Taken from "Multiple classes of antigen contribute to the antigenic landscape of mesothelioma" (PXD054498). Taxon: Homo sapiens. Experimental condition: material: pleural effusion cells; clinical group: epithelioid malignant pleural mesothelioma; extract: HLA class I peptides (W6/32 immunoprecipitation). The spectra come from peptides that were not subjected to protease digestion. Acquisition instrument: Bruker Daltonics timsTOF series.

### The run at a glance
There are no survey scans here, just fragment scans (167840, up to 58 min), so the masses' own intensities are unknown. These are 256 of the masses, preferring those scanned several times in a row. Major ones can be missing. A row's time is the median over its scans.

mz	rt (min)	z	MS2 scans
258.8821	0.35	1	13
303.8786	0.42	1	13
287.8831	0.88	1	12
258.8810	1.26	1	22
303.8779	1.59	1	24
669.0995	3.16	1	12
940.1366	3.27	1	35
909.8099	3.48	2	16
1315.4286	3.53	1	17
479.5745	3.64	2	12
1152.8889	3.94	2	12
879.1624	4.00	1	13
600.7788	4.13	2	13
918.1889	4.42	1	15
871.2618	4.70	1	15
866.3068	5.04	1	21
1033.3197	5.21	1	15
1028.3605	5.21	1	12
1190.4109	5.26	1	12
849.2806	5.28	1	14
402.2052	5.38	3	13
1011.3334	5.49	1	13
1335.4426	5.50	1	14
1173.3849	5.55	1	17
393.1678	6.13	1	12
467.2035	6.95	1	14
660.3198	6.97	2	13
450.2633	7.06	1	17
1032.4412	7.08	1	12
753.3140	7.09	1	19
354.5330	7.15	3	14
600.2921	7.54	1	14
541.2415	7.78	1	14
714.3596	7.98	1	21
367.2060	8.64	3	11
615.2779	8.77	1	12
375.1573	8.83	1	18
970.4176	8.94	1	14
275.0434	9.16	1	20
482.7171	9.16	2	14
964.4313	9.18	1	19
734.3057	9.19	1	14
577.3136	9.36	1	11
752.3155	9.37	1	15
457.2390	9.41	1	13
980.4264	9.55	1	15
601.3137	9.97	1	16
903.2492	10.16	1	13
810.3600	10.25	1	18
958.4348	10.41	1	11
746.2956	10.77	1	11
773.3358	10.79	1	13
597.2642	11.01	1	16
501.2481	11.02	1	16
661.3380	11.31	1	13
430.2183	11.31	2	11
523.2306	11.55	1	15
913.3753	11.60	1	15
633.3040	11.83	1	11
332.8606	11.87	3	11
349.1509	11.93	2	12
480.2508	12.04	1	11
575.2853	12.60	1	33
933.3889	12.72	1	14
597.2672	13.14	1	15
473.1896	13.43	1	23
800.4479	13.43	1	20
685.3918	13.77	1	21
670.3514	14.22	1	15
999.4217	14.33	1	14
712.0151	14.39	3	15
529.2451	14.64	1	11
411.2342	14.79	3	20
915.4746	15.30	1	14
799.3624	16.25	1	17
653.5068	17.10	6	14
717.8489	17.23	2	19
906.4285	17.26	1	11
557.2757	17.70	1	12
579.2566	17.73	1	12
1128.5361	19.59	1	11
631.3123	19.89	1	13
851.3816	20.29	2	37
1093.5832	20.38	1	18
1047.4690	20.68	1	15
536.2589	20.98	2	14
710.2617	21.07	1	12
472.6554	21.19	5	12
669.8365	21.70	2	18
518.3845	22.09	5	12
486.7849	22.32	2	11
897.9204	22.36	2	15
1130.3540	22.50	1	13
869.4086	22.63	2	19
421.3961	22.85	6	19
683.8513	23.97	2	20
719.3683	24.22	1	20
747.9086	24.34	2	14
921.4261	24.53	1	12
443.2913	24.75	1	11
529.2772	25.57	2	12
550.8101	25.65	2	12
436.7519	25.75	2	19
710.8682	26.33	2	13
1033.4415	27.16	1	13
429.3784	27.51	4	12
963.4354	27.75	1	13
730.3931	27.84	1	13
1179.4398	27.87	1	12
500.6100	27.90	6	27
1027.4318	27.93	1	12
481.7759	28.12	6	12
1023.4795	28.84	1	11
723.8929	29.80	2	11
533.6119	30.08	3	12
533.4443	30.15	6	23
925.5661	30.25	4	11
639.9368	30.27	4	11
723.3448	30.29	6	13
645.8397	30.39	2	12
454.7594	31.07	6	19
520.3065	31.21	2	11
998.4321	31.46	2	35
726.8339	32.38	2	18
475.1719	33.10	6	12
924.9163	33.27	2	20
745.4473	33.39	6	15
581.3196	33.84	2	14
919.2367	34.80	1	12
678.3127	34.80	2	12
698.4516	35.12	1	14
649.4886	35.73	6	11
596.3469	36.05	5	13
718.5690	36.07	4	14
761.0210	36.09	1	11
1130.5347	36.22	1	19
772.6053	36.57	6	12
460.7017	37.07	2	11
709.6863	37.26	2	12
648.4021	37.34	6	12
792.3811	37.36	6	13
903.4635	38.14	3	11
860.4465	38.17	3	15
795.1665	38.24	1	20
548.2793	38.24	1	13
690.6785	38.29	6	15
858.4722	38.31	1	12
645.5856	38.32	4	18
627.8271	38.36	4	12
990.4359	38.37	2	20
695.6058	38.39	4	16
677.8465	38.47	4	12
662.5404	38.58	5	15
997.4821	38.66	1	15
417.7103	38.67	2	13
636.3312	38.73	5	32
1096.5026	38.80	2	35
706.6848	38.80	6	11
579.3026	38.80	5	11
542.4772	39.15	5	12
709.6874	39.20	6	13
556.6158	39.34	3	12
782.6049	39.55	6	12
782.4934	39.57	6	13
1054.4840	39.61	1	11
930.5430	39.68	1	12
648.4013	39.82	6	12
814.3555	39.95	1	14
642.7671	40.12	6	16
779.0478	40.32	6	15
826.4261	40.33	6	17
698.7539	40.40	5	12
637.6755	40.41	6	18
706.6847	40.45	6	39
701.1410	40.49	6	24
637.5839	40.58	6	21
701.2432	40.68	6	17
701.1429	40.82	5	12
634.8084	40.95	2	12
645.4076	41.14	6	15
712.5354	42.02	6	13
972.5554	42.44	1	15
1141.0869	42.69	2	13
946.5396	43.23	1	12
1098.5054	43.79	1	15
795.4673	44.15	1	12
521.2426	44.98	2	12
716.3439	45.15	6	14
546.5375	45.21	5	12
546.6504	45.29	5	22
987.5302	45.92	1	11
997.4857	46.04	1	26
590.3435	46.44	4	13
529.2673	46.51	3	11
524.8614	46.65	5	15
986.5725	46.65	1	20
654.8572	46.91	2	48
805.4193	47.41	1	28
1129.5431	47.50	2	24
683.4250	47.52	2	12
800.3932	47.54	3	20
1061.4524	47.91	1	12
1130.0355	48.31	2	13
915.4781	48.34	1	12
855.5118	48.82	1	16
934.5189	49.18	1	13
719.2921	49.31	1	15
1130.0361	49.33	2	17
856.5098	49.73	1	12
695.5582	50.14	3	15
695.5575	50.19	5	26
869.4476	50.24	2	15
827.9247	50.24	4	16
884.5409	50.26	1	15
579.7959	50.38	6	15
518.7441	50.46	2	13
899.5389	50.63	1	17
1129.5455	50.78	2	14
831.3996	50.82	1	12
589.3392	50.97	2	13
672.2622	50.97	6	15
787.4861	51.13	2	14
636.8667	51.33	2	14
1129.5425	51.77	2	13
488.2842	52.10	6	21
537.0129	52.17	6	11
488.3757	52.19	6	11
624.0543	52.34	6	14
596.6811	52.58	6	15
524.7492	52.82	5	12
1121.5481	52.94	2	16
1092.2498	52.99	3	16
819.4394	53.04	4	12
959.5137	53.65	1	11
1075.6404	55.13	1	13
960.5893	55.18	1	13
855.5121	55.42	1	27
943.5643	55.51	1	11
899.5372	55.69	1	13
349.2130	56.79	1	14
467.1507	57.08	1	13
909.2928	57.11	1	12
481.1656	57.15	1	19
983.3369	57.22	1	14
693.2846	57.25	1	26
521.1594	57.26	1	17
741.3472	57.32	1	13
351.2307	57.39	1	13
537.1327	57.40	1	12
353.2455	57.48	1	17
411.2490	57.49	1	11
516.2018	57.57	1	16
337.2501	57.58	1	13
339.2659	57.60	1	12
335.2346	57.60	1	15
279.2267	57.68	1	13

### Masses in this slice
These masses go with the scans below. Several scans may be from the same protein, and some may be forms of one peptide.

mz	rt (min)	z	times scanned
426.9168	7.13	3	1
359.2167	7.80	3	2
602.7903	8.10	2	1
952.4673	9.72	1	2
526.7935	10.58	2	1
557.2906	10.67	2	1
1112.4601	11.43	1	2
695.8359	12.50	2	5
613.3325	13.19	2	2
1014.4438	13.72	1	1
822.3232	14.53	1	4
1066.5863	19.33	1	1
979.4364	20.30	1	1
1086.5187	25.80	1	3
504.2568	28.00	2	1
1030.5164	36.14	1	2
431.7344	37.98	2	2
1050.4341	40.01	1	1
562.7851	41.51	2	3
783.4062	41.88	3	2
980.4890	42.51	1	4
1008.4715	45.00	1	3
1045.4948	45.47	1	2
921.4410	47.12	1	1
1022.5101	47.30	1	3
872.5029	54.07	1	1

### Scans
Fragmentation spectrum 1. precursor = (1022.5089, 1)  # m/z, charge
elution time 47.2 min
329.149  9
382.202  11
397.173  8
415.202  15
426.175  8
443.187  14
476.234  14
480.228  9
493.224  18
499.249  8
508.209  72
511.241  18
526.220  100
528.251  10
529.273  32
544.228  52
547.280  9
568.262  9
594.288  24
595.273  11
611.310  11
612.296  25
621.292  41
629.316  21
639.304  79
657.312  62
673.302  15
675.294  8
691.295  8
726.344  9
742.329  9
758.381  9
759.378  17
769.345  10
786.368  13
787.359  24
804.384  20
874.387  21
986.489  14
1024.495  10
Putative IDs:
1. EQANTIFSL - 0.99
Source protein: Caspase recruitment domain-containing protein 9 (CARD9, Q9H257)
Fragment assignments:
b3 329.149
b4 443.187
b5 544.228
b6 657.312
b7 804.384
b4-17 426.175
b5-18 526.220
b6-18 639.304
b7-18 786.368
b7-17 787.359
b8-17 874.387
a6 629.316

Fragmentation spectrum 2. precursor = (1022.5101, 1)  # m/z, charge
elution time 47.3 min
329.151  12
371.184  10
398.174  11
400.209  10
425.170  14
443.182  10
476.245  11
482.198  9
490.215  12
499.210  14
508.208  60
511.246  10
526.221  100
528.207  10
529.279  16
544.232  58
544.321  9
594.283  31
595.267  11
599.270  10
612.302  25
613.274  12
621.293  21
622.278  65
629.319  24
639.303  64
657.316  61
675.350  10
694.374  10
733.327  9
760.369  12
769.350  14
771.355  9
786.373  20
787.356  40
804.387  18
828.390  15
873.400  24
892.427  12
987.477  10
Same precursor as scan 1 and at about the same time. Shared peaks include scan 1's b4, b5, b6 and b7.
Putative IDs:
1. EQANTIFSL - 0.99
Source protein: Caspase recruitment domain-containing protein 9 (CARD9, Q9H257)
Fragment assignments:
y6 694.374
b4 443.182
b5 544.232
b6 657.316
b7 804.387
b4-18 425.170
b5-18 526.221
b6-18 639.303
b7-18 786.373
b7-17 787.356
b8-18 873.400
a6 629.319
internal NTIF 476.245

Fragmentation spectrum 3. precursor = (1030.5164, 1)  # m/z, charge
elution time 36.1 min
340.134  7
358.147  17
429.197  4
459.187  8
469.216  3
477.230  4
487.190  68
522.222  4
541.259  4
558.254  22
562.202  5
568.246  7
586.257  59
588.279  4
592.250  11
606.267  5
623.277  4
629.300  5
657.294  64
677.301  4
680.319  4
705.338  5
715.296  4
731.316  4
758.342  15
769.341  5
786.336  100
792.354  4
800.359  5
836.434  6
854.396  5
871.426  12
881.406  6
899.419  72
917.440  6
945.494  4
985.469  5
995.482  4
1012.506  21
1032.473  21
Putative IDs:
1. GHYEVAELL - 0.99
Source protein: Poly [ADP-ribose] polymerase tankyrase-2 (TNKS2, Q9H2K2) (or a close relative)
Fragment assignments:
y7 836.434
b3 358.147
b4 487.190
b5 586.257
b6 657.294
b7 786.336
b8 899.419
b5-18 568.246
b8-18 881.406
a6 629.300
a7 758.342
a8 871.426
precursor-18 1012.506
internal EVAE 429.197

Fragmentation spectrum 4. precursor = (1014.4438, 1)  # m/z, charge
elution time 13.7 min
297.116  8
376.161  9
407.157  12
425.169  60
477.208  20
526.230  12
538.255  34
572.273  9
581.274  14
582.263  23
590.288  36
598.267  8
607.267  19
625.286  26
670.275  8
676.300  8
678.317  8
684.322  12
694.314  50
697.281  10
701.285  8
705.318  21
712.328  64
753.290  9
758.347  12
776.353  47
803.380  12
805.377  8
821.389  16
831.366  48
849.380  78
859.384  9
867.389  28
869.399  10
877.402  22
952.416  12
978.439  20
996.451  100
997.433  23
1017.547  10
Putative IDs:
1. HTADISSHF - 0.90
Source protein: Dual specificity protein phosphatase 5 (DUSP5, Q16690)
Fragment assignments:
y4 477.208
y5 590.288
y6 705.318
y7 776.353
y8 877.402
b4 425.169
b5 538.255
b6 625.286
b7 712.328
b8 849.380
y5-18 572.273
y7-18 758.347
y8-18 859.384
b4-18 407.157
b6-18 607.267
b7-18 694.314
b8-18 831.366
a7 684.322
a8 821.389
precursor-18 996.451
precursor-17 997.433

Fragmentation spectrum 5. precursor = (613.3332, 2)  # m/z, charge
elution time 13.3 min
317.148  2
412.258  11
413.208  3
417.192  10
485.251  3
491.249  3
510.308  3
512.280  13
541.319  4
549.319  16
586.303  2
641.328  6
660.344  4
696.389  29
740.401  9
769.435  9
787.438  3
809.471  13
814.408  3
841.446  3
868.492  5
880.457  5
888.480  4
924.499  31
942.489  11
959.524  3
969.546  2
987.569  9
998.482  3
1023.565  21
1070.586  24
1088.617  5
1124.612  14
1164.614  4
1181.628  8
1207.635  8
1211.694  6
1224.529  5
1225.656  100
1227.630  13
Putative IDs:
1. TTVDIFHKKH - 0.99
Source protein: MIT domain-containing protein 1 (MITD1, Q8WV92)
Fragment assignments:
y3 412.258
y4 549.319
y5 696.389
y6 809.471
y7 924.499
y8 1023.565
y8(2+) 512.280
y9 1124.612
b4 417.192
b7 814.408
b8 942.489
b9 1070.586
precursor 1225.656
internal FHKK 541.319

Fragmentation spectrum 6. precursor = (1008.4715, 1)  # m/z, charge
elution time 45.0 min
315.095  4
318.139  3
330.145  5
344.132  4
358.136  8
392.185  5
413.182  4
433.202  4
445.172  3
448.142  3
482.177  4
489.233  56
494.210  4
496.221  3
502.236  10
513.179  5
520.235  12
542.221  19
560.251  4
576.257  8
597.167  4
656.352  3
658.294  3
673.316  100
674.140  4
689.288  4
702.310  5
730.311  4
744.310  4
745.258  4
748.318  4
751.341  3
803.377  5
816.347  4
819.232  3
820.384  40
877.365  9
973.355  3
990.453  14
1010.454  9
Putative IDs:
1. TSFPSPMEI - 0.99
Source protein: CASP8-associated protein 2 (CASP8AP2, Q9UKL3)
Fragment assignments:
y3 392.185
y4 489.233
y5 576.257
y6 673.316
y7 820.384
b4 433.202
b5 520.235
b7 748.318
b8 877.365
b7-18 730.311
precursor-18 990.453
internal PME 358.136
internal PSPM 413.182
internal SPME 445.172
internal PSPME 542.221

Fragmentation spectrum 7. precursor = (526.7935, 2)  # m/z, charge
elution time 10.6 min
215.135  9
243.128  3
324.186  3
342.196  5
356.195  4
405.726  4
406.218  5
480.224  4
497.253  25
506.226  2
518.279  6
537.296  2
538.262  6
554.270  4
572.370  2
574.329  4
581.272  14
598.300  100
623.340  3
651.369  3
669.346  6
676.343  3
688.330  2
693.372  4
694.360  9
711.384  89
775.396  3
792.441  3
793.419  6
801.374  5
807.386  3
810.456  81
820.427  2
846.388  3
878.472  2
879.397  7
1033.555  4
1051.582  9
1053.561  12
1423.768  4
Putative IDs:
1. EIVITGQHR - 0.99
Source protein: Activating signal cointegrator 1 complex subunit 1 (ASCC1, Q8N9N2)
Fragment assignments:
y4 497.253
y5 598.300
y6 711.384
y6(2+) 356.195
y7 810.456
y7(2+) 405.726
b2 243.128
b3 342.196
b8 878.472
y4-17 480.224
y5-17 581.272
y6-18 693.372
y6-17 694.360
y7-18 792.441
y7-17 793.419
b3-18 324.186
a2 215.135
precursor-17(2+) 518.279

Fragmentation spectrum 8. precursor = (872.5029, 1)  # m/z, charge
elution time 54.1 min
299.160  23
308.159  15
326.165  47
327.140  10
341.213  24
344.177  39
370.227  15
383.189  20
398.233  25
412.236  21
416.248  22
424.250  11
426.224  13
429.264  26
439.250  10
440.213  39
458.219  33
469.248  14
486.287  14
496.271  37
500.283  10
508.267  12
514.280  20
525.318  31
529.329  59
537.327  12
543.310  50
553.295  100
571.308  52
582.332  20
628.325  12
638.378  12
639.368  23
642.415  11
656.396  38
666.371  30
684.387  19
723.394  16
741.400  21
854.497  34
Putative IDs:
1. ETILGGLGL - 0.99
Source protein: Aflatoxin B1 aldehyde reductase member 2 (AKR7A2, O43488) (or a close relative)
Fragment assignments:
y5 416.248
y6 529.329
y7 642.415
b3 344.177
b5 514.280
b6 571.308
b7 684.387
b8 741.400
y4-18 341.213
b4-18 439.250
b5-18 496.271
b6-18 553.295
b7-18 666.371
b8-18 723.394
a5 486.287
a6 543.310
a7 656.396
precursor-18 854.497

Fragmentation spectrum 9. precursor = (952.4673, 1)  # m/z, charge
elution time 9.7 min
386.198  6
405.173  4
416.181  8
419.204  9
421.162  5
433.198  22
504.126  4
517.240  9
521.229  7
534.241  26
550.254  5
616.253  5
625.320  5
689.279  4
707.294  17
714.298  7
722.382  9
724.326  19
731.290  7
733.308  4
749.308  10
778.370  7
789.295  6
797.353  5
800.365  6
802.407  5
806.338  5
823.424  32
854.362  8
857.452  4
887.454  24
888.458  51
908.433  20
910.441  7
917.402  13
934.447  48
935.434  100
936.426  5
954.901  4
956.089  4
Putative IDs:
1. ETGYVVER - 0.90
Source protein: Bcl-2-associated transcription factor 1 (BCLAF1, Q9NYF8)
Fragment assignments:
y6 722.382
y7 823.424
b5 550.254
b7 778.370
precursor-18 934.447
precursor-17 935.434
precursor-17 isotope 936.426

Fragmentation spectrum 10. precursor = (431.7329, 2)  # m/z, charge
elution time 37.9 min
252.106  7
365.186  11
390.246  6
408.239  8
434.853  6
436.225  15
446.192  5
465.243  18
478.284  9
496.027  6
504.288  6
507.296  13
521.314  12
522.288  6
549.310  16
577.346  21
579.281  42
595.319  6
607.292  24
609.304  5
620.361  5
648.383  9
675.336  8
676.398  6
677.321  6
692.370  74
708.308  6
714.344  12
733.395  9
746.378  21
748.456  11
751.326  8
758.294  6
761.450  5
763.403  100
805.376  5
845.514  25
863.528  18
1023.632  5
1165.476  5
Putative IDs: unassigned

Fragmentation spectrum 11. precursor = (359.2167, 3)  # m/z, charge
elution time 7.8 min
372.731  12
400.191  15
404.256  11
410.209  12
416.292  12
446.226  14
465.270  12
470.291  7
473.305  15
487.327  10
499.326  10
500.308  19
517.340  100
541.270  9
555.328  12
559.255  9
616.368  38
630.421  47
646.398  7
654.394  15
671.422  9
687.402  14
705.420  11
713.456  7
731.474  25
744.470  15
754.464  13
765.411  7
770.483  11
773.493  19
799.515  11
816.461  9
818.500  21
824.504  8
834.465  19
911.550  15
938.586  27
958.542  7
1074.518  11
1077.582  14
Putative IDs:
1. KESTITRKL - 0.95
Source protein: Fatty acid-binding protein 5 (FABP5, Q01469) (or a close relative)
Fragment assignments:
y3 416.292
y4 517.340
y5 630.421
y6 731.474
y7 818.500
b4 446.226
b7 816.461
y4-18 499.326
y4-17 500.308
y6-18 713.456
y8-18(2+) 465.270

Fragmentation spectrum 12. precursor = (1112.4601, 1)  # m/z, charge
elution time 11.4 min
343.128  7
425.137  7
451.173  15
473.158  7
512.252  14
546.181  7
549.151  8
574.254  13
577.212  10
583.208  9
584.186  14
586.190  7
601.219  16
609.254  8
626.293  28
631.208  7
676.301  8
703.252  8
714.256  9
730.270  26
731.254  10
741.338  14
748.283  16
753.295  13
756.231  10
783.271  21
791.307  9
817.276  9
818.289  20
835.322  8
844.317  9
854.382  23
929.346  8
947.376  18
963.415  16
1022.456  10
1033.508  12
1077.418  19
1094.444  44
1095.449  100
Putative IDs:
1. EENNNFSKM - 0.99
Source protein: Stathmin (STMN1, P16949) (or a close relative)
Fragment assignments:
y4 512.252
y5 626.293
y7 854.382
b5 601.219
b6 748.283
b7 835.322
b8 963.415
b5-18 583.208
b5-17 584.186
b6-18 730.270
b6-17 731.254
b7-17 818.289
precursor-18 1094.444
precursor-17 1095.449

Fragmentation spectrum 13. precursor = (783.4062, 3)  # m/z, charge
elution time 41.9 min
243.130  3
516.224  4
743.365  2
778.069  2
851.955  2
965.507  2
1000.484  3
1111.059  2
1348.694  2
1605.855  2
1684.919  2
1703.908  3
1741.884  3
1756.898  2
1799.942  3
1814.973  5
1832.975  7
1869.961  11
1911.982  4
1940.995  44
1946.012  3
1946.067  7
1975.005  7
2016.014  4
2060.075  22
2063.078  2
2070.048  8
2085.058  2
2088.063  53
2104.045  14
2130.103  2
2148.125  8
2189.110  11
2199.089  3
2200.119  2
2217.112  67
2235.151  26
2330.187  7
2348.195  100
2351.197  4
Putative IDs:
1. [+42.0106]-ASSDIQVKELEKRASGQAFEL - 0.99
Source protein: Stathmin (STMN1, P16949)
Fragment assignments:
y14 1605.855
y16 1832.975
y17 1946.067
y19 2148.125
y20 2235.151
b5 516.224
b7 743.365
b9 1000.484
b16 1741.884
b17 1869.961
b18 1940.995
b19 2088.063
b20 2217.112
y2-18 243.130
y16-18 1814.973
y19-18 2130.103
b19-18 2070.048
b20-18 2199.089
a19 2060.075
a20 2189.110
precursor 2348.195
b20-18 isotope 2200.119

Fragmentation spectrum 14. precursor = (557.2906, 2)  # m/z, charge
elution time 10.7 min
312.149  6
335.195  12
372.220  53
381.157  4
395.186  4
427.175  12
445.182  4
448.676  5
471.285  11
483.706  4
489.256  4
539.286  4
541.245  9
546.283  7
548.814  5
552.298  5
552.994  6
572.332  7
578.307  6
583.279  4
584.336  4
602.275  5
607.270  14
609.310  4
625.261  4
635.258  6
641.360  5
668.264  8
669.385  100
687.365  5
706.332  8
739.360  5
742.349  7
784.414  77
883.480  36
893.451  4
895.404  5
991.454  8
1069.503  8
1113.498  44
Putative IDs:
1. ETVDPTVPQK - 0.99
Source protein: Normal mucosa of esophagus-specific gene 1 protein (NMES1, Q9C002)
Fragment assignments:
y3 372.220
y4 471.285
y5 572.332
y6 669.385
y6(2+) 335.195
y7 784.414
y8 883.480
b4 445.182
b7 742.349
b3-18 312.149
b4-18 427.175

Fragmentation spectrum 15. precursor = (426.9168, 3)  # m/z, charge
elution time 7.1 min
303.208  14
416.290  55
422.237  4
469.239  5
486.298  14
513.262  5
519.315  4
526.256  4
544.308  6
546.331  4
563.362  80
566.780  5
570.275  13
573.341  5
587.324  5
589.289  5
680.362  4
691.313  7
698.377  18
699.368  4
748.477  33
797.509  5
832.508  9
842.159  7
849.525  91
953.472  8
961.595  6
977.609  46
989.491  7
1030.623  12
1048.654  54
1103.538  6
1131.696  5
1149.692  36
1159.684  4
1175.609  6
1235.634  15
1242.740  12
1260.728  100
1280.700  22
Putative IDs:
1. ETAKTGKFLKR - 0.99
Source protein: Bcl-2-associated transcription factor 1 (BCLAF1, Q9NYF8)
Fragment assignments:
y2 303.208
y3 416.290
y4 563.362
y6 748.477
y7 849.525
y8 977.609
y9 1048.654
y10 1149.692
y4-17 546.331
y7-17 832.508
y9-18 1030.623
y10-18 1131.696
b5-18 513.262
b6-18 570.275
b7-18 698.377
b7-17 699.368
b10-17(2+) 544.308

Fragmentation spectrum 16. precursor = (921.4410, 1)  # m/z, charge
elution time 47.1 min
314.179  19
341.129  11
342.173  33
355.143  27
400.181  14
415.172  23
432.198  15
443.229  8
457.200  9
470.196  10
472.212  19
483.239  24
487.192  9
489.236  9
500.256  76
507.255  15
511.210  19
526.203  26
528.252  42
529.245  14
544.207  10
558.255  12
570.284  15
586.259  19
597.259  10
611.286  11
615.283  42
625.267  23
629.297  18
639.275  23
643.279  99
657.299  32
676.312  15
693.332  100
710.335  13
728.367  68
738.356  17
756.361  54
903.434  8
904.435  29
Putative IDs:
1. VEWGGGGIF - 0.99
Source protein: PHD finger protein 1 (PHF1, O43189)
Fragment assignments:
y6 507.255
y7 693.332
b4 472.212
b5 529.245
b6 586.259
b7 643.279
b8 756.361
b7-18 625.267
b8-18 738.356
a7 615.283
a8 728.367
precursor-18 903.434

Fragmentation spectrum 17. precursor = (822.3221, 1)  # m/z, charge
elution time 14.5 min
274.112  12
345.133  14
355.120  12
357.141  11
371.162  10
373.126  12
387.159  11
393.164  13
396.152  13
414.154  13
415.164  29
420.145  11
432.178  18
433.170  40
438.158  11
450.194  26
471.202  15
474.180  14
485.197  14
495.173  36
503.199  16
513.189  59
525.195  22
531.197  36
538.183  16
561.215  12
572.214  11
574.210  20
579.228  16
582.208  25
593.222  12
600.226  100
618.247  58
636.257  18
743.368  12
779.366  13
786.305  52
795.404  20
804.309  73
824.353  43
Putative IDs:
1. GEGEGTSW - 0.99
Source protein: PHD finger protein 1 (PHF1, O43189)
Fragment assignments:
y3 393.164
y4 450.194
y5 579.228
y6 636.257
b4 373.126
b6 531.197
b7 618.247
y2-18 274.112
y4-18 432.178
y5-18 561.215
b4-18 355.120
b6-18 513.189
b7-18 600.226
a4 345.133
a6 503.199
precursor-18 804.309

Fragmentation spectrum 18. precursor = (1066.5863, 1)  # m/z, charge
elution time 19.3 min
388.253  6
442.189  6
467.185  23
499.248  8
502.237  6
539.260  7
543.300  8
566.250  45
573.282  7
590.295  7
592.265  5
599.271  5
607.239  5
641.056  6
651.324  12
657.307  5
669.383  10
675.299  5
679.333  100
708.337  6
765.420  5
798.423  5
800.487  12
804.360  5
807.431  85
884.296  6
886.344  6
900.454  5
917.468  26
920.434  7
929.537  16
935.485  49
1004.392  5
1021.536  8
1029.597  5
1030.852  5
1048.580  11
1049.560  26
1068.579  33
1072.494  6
Putative IDs:
1. HEAEVLKQL - 0.99
Source protein: Stathmin (STMN1, P16949)
Fragment assignments:
y3 388.253
y7 800.487
y8 929.537
b4 467.185
b5 566.250
b6 679.333
b7 807.431
b8 935.485
b8-18 917.468
precursor-18 1048.580
precursor-17 1049.560

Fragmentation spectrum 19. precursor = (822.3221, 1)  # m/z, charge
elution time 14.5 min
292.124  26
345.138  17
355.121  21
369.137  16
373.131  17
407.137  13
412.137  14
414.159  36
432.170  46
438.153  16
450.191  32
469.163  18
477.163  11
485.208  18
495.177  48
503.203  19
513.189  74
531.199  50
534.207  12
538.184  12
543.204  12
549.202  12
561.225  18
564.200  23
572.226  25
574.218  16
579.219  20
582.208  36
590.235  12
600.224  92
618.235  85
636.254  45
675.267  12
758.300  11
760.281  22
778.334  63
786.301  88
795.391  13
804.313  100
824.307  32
Same precursor as scan 17 and at about the same time. Recurring here: that scan's b4, b6, b7, y4 and y6.
Putative IDs:
1. GEGEGTSW - 0.99
Source protein: PHD finger protein 1 (PHF1, O43189)
Fragment assignments:
y2 292.124
y4 450.191
y6 636.254
b4 373.131
b6 531.199
b7 618.235
y5-18 561.225
b4-18 355.121
b5-18 412.137
b6-18 513.189
b7-18 600.224
a4 345.138
a6 503.203
a7 590.235
precursor-18 804.313

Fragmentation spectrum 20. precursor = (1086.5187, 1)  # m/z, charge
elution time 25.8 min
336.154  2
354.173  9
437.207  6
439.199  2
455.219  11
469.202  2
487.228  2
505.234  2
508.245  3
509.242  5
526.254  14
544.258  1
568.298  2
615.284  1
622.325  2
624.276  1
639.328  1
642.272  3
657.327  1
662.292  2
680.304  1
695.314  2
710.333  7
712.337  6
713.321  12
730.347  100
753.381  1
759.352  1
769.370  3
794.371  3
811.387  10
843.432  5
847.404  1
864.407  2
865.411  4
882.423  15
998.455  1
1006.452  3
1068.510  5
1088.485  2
Putative IDs:
1. DQIPQQTAW - 0.99
Source protein: Rap guanine nucleotide exchange factor 1 (RAPGEF1, Q13905)
Fragment assignments:
y4 505.234
y6 730.347
y7 843.432
b6 710.333
b7 811.387
b8 882.423
y4-18 487.228
y5-18 615.284
y6-18 712.337
y6-17 713.321
b4-17 437.207
b7-17 794.371
b8-18 864.407
b8-17 865.411
precursor-18 1068.510
internal PQQ 354.173
internal PQQT 455.219
internal PQQTA 526.254

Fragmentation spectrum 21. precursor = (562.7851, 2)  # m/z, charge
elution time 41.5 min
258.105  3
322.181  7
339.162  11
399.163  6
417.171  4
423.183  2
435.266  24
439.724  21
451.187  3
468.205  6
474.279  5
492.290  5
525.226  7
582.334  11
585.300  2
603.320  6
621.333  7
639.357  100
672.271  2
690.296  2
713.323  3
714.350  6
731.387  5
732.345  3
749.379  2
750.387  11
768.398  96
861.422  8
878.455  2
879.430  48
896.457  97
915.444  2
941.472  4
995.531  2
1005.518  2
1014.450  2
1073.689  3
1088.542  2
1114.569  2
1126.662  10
Putative IDs:
1. EVQEGFLRF - 0.99
Source protein: Activating signal cointegrator 1 complex subunit 1 (ASCC1, Q8N9N2)
Fragment assignments:
y2 322.181
y3 435.266
y4 582.334
y5 639.357
y6 768.398
y7 896.457
y8 995.531
b6 690.296
y6-18 750.387
y7-18 878.455
y7-17 879.430
y7-18(2+) 439.724
b3-18 339.162
b4-18 468.205
b5-18 525.226
b8-18 941.472
internal QE 258.105
internal GFLR 474.279

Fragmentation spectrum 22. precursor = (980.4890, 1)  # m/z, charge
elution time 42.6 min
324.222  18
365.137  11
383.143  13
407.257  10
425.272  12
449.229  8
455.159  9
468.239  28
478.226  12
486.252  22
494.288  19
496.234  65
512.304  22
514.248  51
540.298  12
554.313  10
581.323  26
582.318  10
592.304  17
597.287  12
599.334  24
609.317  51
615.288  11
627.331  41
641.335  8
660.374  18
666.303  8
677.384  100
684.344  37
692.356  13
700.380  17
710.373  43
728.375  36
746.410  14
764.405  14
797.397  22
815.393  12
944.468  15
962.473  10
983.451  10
Putative IDs:
1. ESSPILTSF - 0.99
Source protein: Phosphatidylinositol 3-kinase catalytic subunit type 3 (PIK3C3, Q8NEB9)
Fragment assignments:
y6 677.384
y7 764.405
b5 514.248
b6 627.331
b7 728.375
b8 815.393
y4-18 449.229
y7-18 746.410
b5-18 496.234
b6-18 609.317
b7-18 710.373
b8-18 797.397
a5 486.252
a6 599.334
a7 700.380
precursor-18 962.473
internal PIL 324.222
internal PILT 425.272
internal PILTS 512.304

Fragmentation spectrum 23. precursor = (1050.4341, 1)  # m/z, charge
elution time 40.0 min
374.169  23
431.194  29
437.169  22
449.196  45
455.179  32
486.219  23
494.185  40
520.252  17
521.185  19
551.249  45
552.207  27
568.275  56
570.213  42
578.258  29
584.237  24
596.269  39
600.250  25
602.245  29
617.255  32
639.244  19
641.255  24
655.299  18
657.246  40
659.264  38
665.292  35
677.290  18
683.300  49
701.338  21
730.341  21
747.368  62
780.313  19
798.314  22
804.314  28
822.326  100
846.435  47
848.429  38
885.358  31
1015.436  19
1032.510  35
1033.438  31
Putative IDs:
1. EVYGFSDSF - 0.99
Source protein: Rap guanine nucleotide exchange factor 1 (RAPGEF1, Q13905)
Fragment assignments:
y4 455.179
y5 602.245
y6 659.264
y7 822.326
b4 449.196
b5 596.269
b6 683.300
b8 885.358
y4-18 437.169
y5-18 584.237
y6-18 641.255
y7-18 804.314
b4-18 431.194
b5-18 578.258
b6-18 665.292
b7-18 780.313
a5 568.275
a6 655.299

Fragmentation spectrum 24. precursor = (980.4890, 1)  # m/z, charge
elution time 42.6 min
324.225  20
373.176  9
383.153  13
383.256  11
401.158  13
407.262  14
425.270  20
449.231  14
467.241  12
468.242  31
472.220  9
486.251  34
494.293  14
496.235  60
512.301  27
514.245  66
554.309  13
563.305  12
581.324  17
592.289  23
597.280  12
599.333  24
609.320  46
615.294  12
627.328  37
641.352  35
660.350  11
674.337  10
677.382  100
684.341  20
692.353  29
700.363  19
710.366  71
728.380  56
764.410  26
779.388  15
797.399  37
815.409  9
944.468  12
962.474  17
The same precursor as scan 22 and at about the same time. Shared peaks include that scan's b5, b6, b7, b8, y6 and y7.
Putative IDs:
1. ESSPILTSF - 0.99
Source protein: Phosphatidylinositol 3-kinase catalytic subunit type 3 (PIK3C3, Q8NEB9)
Fragment assignments:
y4 467.241
y6 677.382
y7 764.410
b4 401.158
b5 514.245
b6 627.328
b7 728.380
b8 815.409
y4-18 449.231
b4-18 383.153
b5-18 496.235
b6-18 609.320
b7-18 710.366
b8-18 797.399
a5 486.251
a6 599.333
precursor-18 962.474
internal PIL 324.225
internal PILT 425.270
internal PILTS 512.301

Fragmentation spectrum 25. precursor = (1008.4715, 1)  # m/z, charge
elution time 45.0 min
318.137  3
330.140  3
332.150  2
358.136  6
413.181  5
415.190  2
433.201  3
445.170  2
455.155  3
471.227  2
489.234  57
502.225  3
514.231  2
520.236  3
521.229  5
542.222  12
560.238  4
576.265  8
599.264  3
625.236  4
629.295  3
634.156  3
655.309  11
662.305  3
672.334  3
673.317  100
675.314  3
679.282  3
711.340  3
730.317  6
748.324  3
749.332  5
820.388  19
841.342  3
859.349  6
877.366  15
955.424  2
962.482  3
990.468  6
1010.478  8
Same precursor as scan 6 and at about the same time. The peaks in common include scan 6's b4, b5, b7, b8, y4, y5, y6 and y7.
Putative IDs:
1. TSFPSPMEI - 0.99
Source protein: CASP8-associated protein 2 (CASP8AP2, Q9UKL3)
Fragment assignments:
y4 489.234
y5 576.265
y6 673.317
y7 820.388
b4 433.201
b5 520.236
b7 748.324
b8 877.366
y4-18 471.227
y6-18 655.309
b4-18 415.190
b5-18 502.225
b7-18 730.317
b8-18 859.349
internal PME 358.136
internal PSPM 413.181
internal SPME 445.170
internal PSPME 542.222

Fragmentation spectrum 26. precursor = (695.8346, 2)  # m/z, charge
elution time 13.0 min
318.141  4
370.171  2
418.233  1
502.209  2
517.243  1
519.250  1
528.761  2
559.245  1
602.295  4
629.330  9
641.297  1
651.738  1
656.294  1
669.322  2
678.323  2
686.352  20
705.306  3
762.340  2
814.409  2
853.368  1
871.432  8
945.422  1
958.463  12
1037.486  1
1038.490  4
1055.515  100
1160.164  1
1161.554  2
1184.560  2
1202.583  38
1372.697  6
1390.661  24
Putative IDs:
1. TSFPSGQGPGGGVSR - 0.99
Source protein: PHD finger protein 1 (PHF1, O43189)
Fragment assignments:
y4 418.233
y7 629.330
y8 686.352
y9 814.409
y10 871.432
y11 958.463
y12 1055.515
y13 1202.583
b8 762.340
y8-17 669.322
y12-17 1038.490
y12-18(2+) 519.250
b3-18 318.141
b6-18 559.245
precursor 1390.661
internal PSGQ 370.171

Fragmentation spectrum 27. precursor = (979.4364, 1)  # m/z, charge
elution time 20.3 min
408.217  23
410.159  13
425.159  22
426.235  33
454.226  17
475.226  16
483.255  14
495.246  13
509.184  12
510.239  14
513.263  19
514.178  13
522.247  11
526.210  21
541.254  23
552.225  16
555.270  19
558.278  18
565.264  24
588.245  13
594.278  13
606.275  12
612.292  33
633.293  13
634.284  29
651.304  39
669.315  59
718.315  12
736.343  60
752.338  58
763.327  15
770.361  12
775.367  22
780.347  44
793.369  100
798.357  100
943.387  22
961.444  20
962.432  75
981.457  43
Putative IDs:
1. GEGPLSQEY - 0.99
Source protein: Fibronectin type-III domain-containing protein 3A (FNDC3A, Q9Y2H6)
Fragment assignments:
y4 526.210
y6 736.343
y7 793.369
b5 454.226
b6 541.254
b7 669.315
b8 798.357
y4-17 509.184
b7-18 651.304
b8-18 780.347
a5 426.235
a6 513.263
a8 770.361
internal PLSQE 555.270

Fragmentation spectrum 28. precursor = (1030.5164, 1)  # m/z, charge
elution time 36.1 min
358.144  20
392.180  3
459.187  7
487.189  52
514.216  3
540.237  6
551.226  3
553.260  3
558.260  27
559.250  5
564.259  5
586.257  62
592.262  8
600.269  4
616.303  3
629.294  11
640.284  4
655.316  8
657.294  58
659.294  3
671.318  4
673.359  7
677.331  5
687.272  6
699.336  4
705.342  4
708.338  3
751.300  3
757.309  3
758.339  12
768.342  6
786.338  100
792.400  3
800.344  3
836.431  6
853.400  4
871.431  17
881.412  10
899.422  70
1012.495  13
Same precursor as scan 3 and at about the same time. Recurring here: scan 3's b3, b4, b5, b6, b7, b8 and y7.
Putative IDs:
1. GHYEVAELL - 0.99
Source protein: Poly [ADP-ribose] polymerase tankyrase-2 (TNKS2, Q9H2K2) (or a close relative)
Fragment assignments:
y6 673.359
y7 836.431
b3 358.144
b4 487.189
b5 586.257
b6 657.294
b7 786.338
b8 899.422
b8-18 881.412
a5 558.260
a6 629.294
a7 758.339
a8 871.431
precursor-18 1012.495
internal YEV 392.180

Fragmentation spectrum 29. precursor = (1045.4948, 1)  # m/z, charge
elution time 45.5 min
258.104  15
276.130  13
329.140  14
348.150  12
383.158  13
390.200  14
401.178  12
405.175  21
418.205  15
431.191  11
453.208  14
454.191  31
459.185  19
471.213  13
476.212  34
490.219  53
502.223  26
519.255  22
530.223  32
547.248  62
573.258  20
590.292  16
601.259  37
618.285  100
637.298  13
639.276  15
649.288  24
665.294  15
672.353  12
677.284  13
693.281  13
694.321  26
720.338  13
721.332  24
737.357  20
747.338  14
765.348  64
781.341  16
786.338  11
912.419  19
Putative IDs:
1. AAFQEAFYV - 0.98
Source protein: FAS-associated factor 1 (FAF1, Q9UNN5)
Fragment assignments:
b4 418.205
b5 547.248
b6 618.285
b7 765.348
b4-17 401.178
b5-17 530.223
b6-17 601.259
b7-18 747.338
a5 519.255
a6 590.292
a7 737.357
internal QEA 329.140
internal EAF 348.150
internal FQE 405.175
internal AFQE 476.212

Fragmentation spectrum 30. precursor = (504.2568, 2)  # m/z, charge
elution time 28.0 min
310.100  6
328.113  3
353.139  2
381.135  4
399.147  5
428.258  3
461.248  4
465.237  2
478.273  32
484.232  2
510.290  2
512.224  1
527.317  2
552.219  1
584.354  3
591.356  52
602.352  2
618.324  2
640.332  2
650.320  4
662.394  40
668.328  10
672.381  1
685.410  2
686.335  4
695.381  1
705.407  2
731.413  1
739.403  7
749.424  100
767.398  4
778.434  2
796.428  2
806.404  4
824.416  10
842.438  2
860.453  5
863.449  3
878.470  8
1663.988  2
Putative IDs:
1. EESAIRVGF - 0.99
Source protein: Protein transport protein Sec24C (SEC24C, P53992)
Fragment assignments:
y4 478.273
y5 591.356
y6 662.394
y7 749.424
y8 878.470
b6 686.335
b8 842.438
y4-17 461.248
y7-18 731.413
y8-18 860.453
b3-18 328.113
b4-18 399.147
b5-18 512.224
b6-18 668.328
b7-18 767.398
b8-18 824.416
internal SAIR 428.258

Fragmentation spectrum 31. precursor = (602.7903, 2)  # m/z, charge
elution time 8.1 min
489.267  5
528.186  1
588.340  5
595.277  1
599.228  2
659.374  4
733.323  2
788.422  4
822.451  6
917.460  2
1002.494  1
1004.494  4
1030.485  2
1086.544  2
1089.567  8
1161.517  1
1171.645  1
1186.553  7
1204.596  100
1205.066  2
Putative IDs:
1. EASEEAVSVQR - 0.99
Source protein: CAP-Gly domain-containing linker protein 1 (CLIP1, P30622)
Fragment assignments:
y4 489.267
y5 588.340
y6 659.374
y7 788.422
y8 917.460
y9 1004.494
b10 1030.485
b5-18 528.186
b6-18 599.228

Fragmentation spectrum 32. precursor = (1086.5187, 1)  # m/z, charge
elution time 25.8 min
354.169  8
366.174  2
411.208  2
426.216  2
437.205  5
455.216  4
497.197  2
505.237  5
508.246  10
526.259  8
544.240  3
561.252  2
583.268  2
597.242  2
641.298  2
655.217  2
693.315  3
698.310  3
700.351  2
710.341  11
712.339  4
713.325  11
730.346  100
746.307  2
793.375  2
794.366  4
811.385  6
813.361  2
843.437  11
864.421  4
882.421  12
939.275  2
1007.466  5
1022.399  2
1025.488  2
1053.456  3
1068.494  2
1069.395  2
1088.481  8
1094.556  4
The same precursor as scan 20 and at about the same time. Shared peaks include that scan's b6, b7, b8, y4, y6 and y7.
Putative IDs:
1. DQIPQQTAW - 0.99
Source protein: Rap guanine nucleotide exchange factor 1 (RAPGEF1, Q13905)
Fragment assignments:
y4 505.237
y6 730.346
y7 843.437
b6 710.341
b7 811.385
b8 882.421
y6-18 712.339
y6-17 713.325
b4-17 437.205
b6-17 693.315
b7-18 793.375
b7-17 794.366
b8-18 864.421
precursor-18 1068.494
internal PQQ 354.169
internal PQQT 455.216
internal PQQTA 526.259

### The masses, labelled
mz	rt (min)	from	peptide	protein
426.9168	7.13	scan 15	ETAKTGKFLKR	BCLAF1
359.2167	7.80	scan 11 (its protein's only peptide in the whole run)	KESTITRKL	FABP5 (or a close relative) (rests on one peptide)
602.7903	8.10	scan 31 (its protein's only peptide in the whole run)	EASEEAVSVQR	CLIP1 (rests on one peptide)
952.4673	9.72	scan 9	ETGYVVER	BCLAF1
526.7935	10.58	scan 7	EIVITGQHR	ASCC1
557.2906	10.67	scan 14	ETVDPTVPQK	NMES1
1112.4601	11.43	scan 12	EENNNFSKM	STMN1 (or a close relative)
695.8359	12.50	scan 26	TSFPSGQGPGGGVSR	PHF1
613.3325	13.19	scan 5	TTVDIFHKKH	MITD1
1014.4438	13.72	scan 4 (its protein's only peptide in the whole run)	HTADISSHF	DUSP5 (rests on one peptide)
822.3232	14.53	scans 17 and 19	GEGEGTSW	PHF1
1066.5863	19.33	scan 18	HEAEVLKQL	STMN1
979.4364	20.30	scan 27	GEGPLSQEY	FNDC3A
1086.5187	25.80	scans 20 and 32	DQIPQQTAW	RAPGEF1
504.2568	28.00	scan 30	EESAIRVGF	SEC24C
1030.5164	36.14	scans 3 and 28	GHYEVAELL	TNKS2 (or a close relative)
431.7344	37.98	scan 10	unknown	-
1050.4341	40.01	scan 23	EVYGFSDSF	RAPGEF1
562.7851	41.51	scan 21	EVQEGFLRF	ASCC1
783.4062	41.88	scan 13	[+42.0106]-ASSDIQVKELEKRASGQAFEL	STMN1
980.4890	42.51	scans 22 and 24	ESSPILTSF	PIK3C3
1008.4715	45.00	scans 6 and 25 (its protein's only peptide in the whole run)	TSFPSPMEI	CASP8AP2 (rests on one peptide)
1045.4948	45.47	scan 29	AAFQEAFYV	FAF1
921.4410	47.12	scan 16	VEWGGGGIF	PHF1
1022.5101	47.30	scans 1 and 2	EQANTIFSL	CARD9
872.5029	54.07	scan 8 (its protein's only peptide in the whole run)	ETILGGLGL	AKR7A2 (or a close relative) (rests on one peptide)

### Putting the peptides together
- Scans 7 and 21: 2 peptides of Activating signal cointegrator 1 complex subunit 1 (ASCC1, Q8N9N2). These scans cover residues 130-138 and 173-181 of its 400 residues.
- Scans 9 and 15: 2 peptides of Bcl-2-associated transcription factor 1 (BCLAF1, Q9NYF8). These scans cover residues 329-339 and 463-470 of its 920 residues.
- Scans 12, 13 and 18: 3 peptides of Stathmin (STMN1, P16949). These scans cover residues 2-22, 64-72 and 88-96 of its 149 residues. 1 of the peptides could also come from a close relative.
- Scans 16, 17, 19 and 26: 3 peptides of PHD finger protein 1 (PHF1, O43189). These scans cover residues 127-134, 349-363 and 559-567 of its 567 residues.
- Scans 20, 23 and 32: 2 peptides of Rap guanine nucleotide exchange factor 1 (RAPGEF1, Q13905). These scans cover residues 401-409 and 588-596 of its 1077 residues.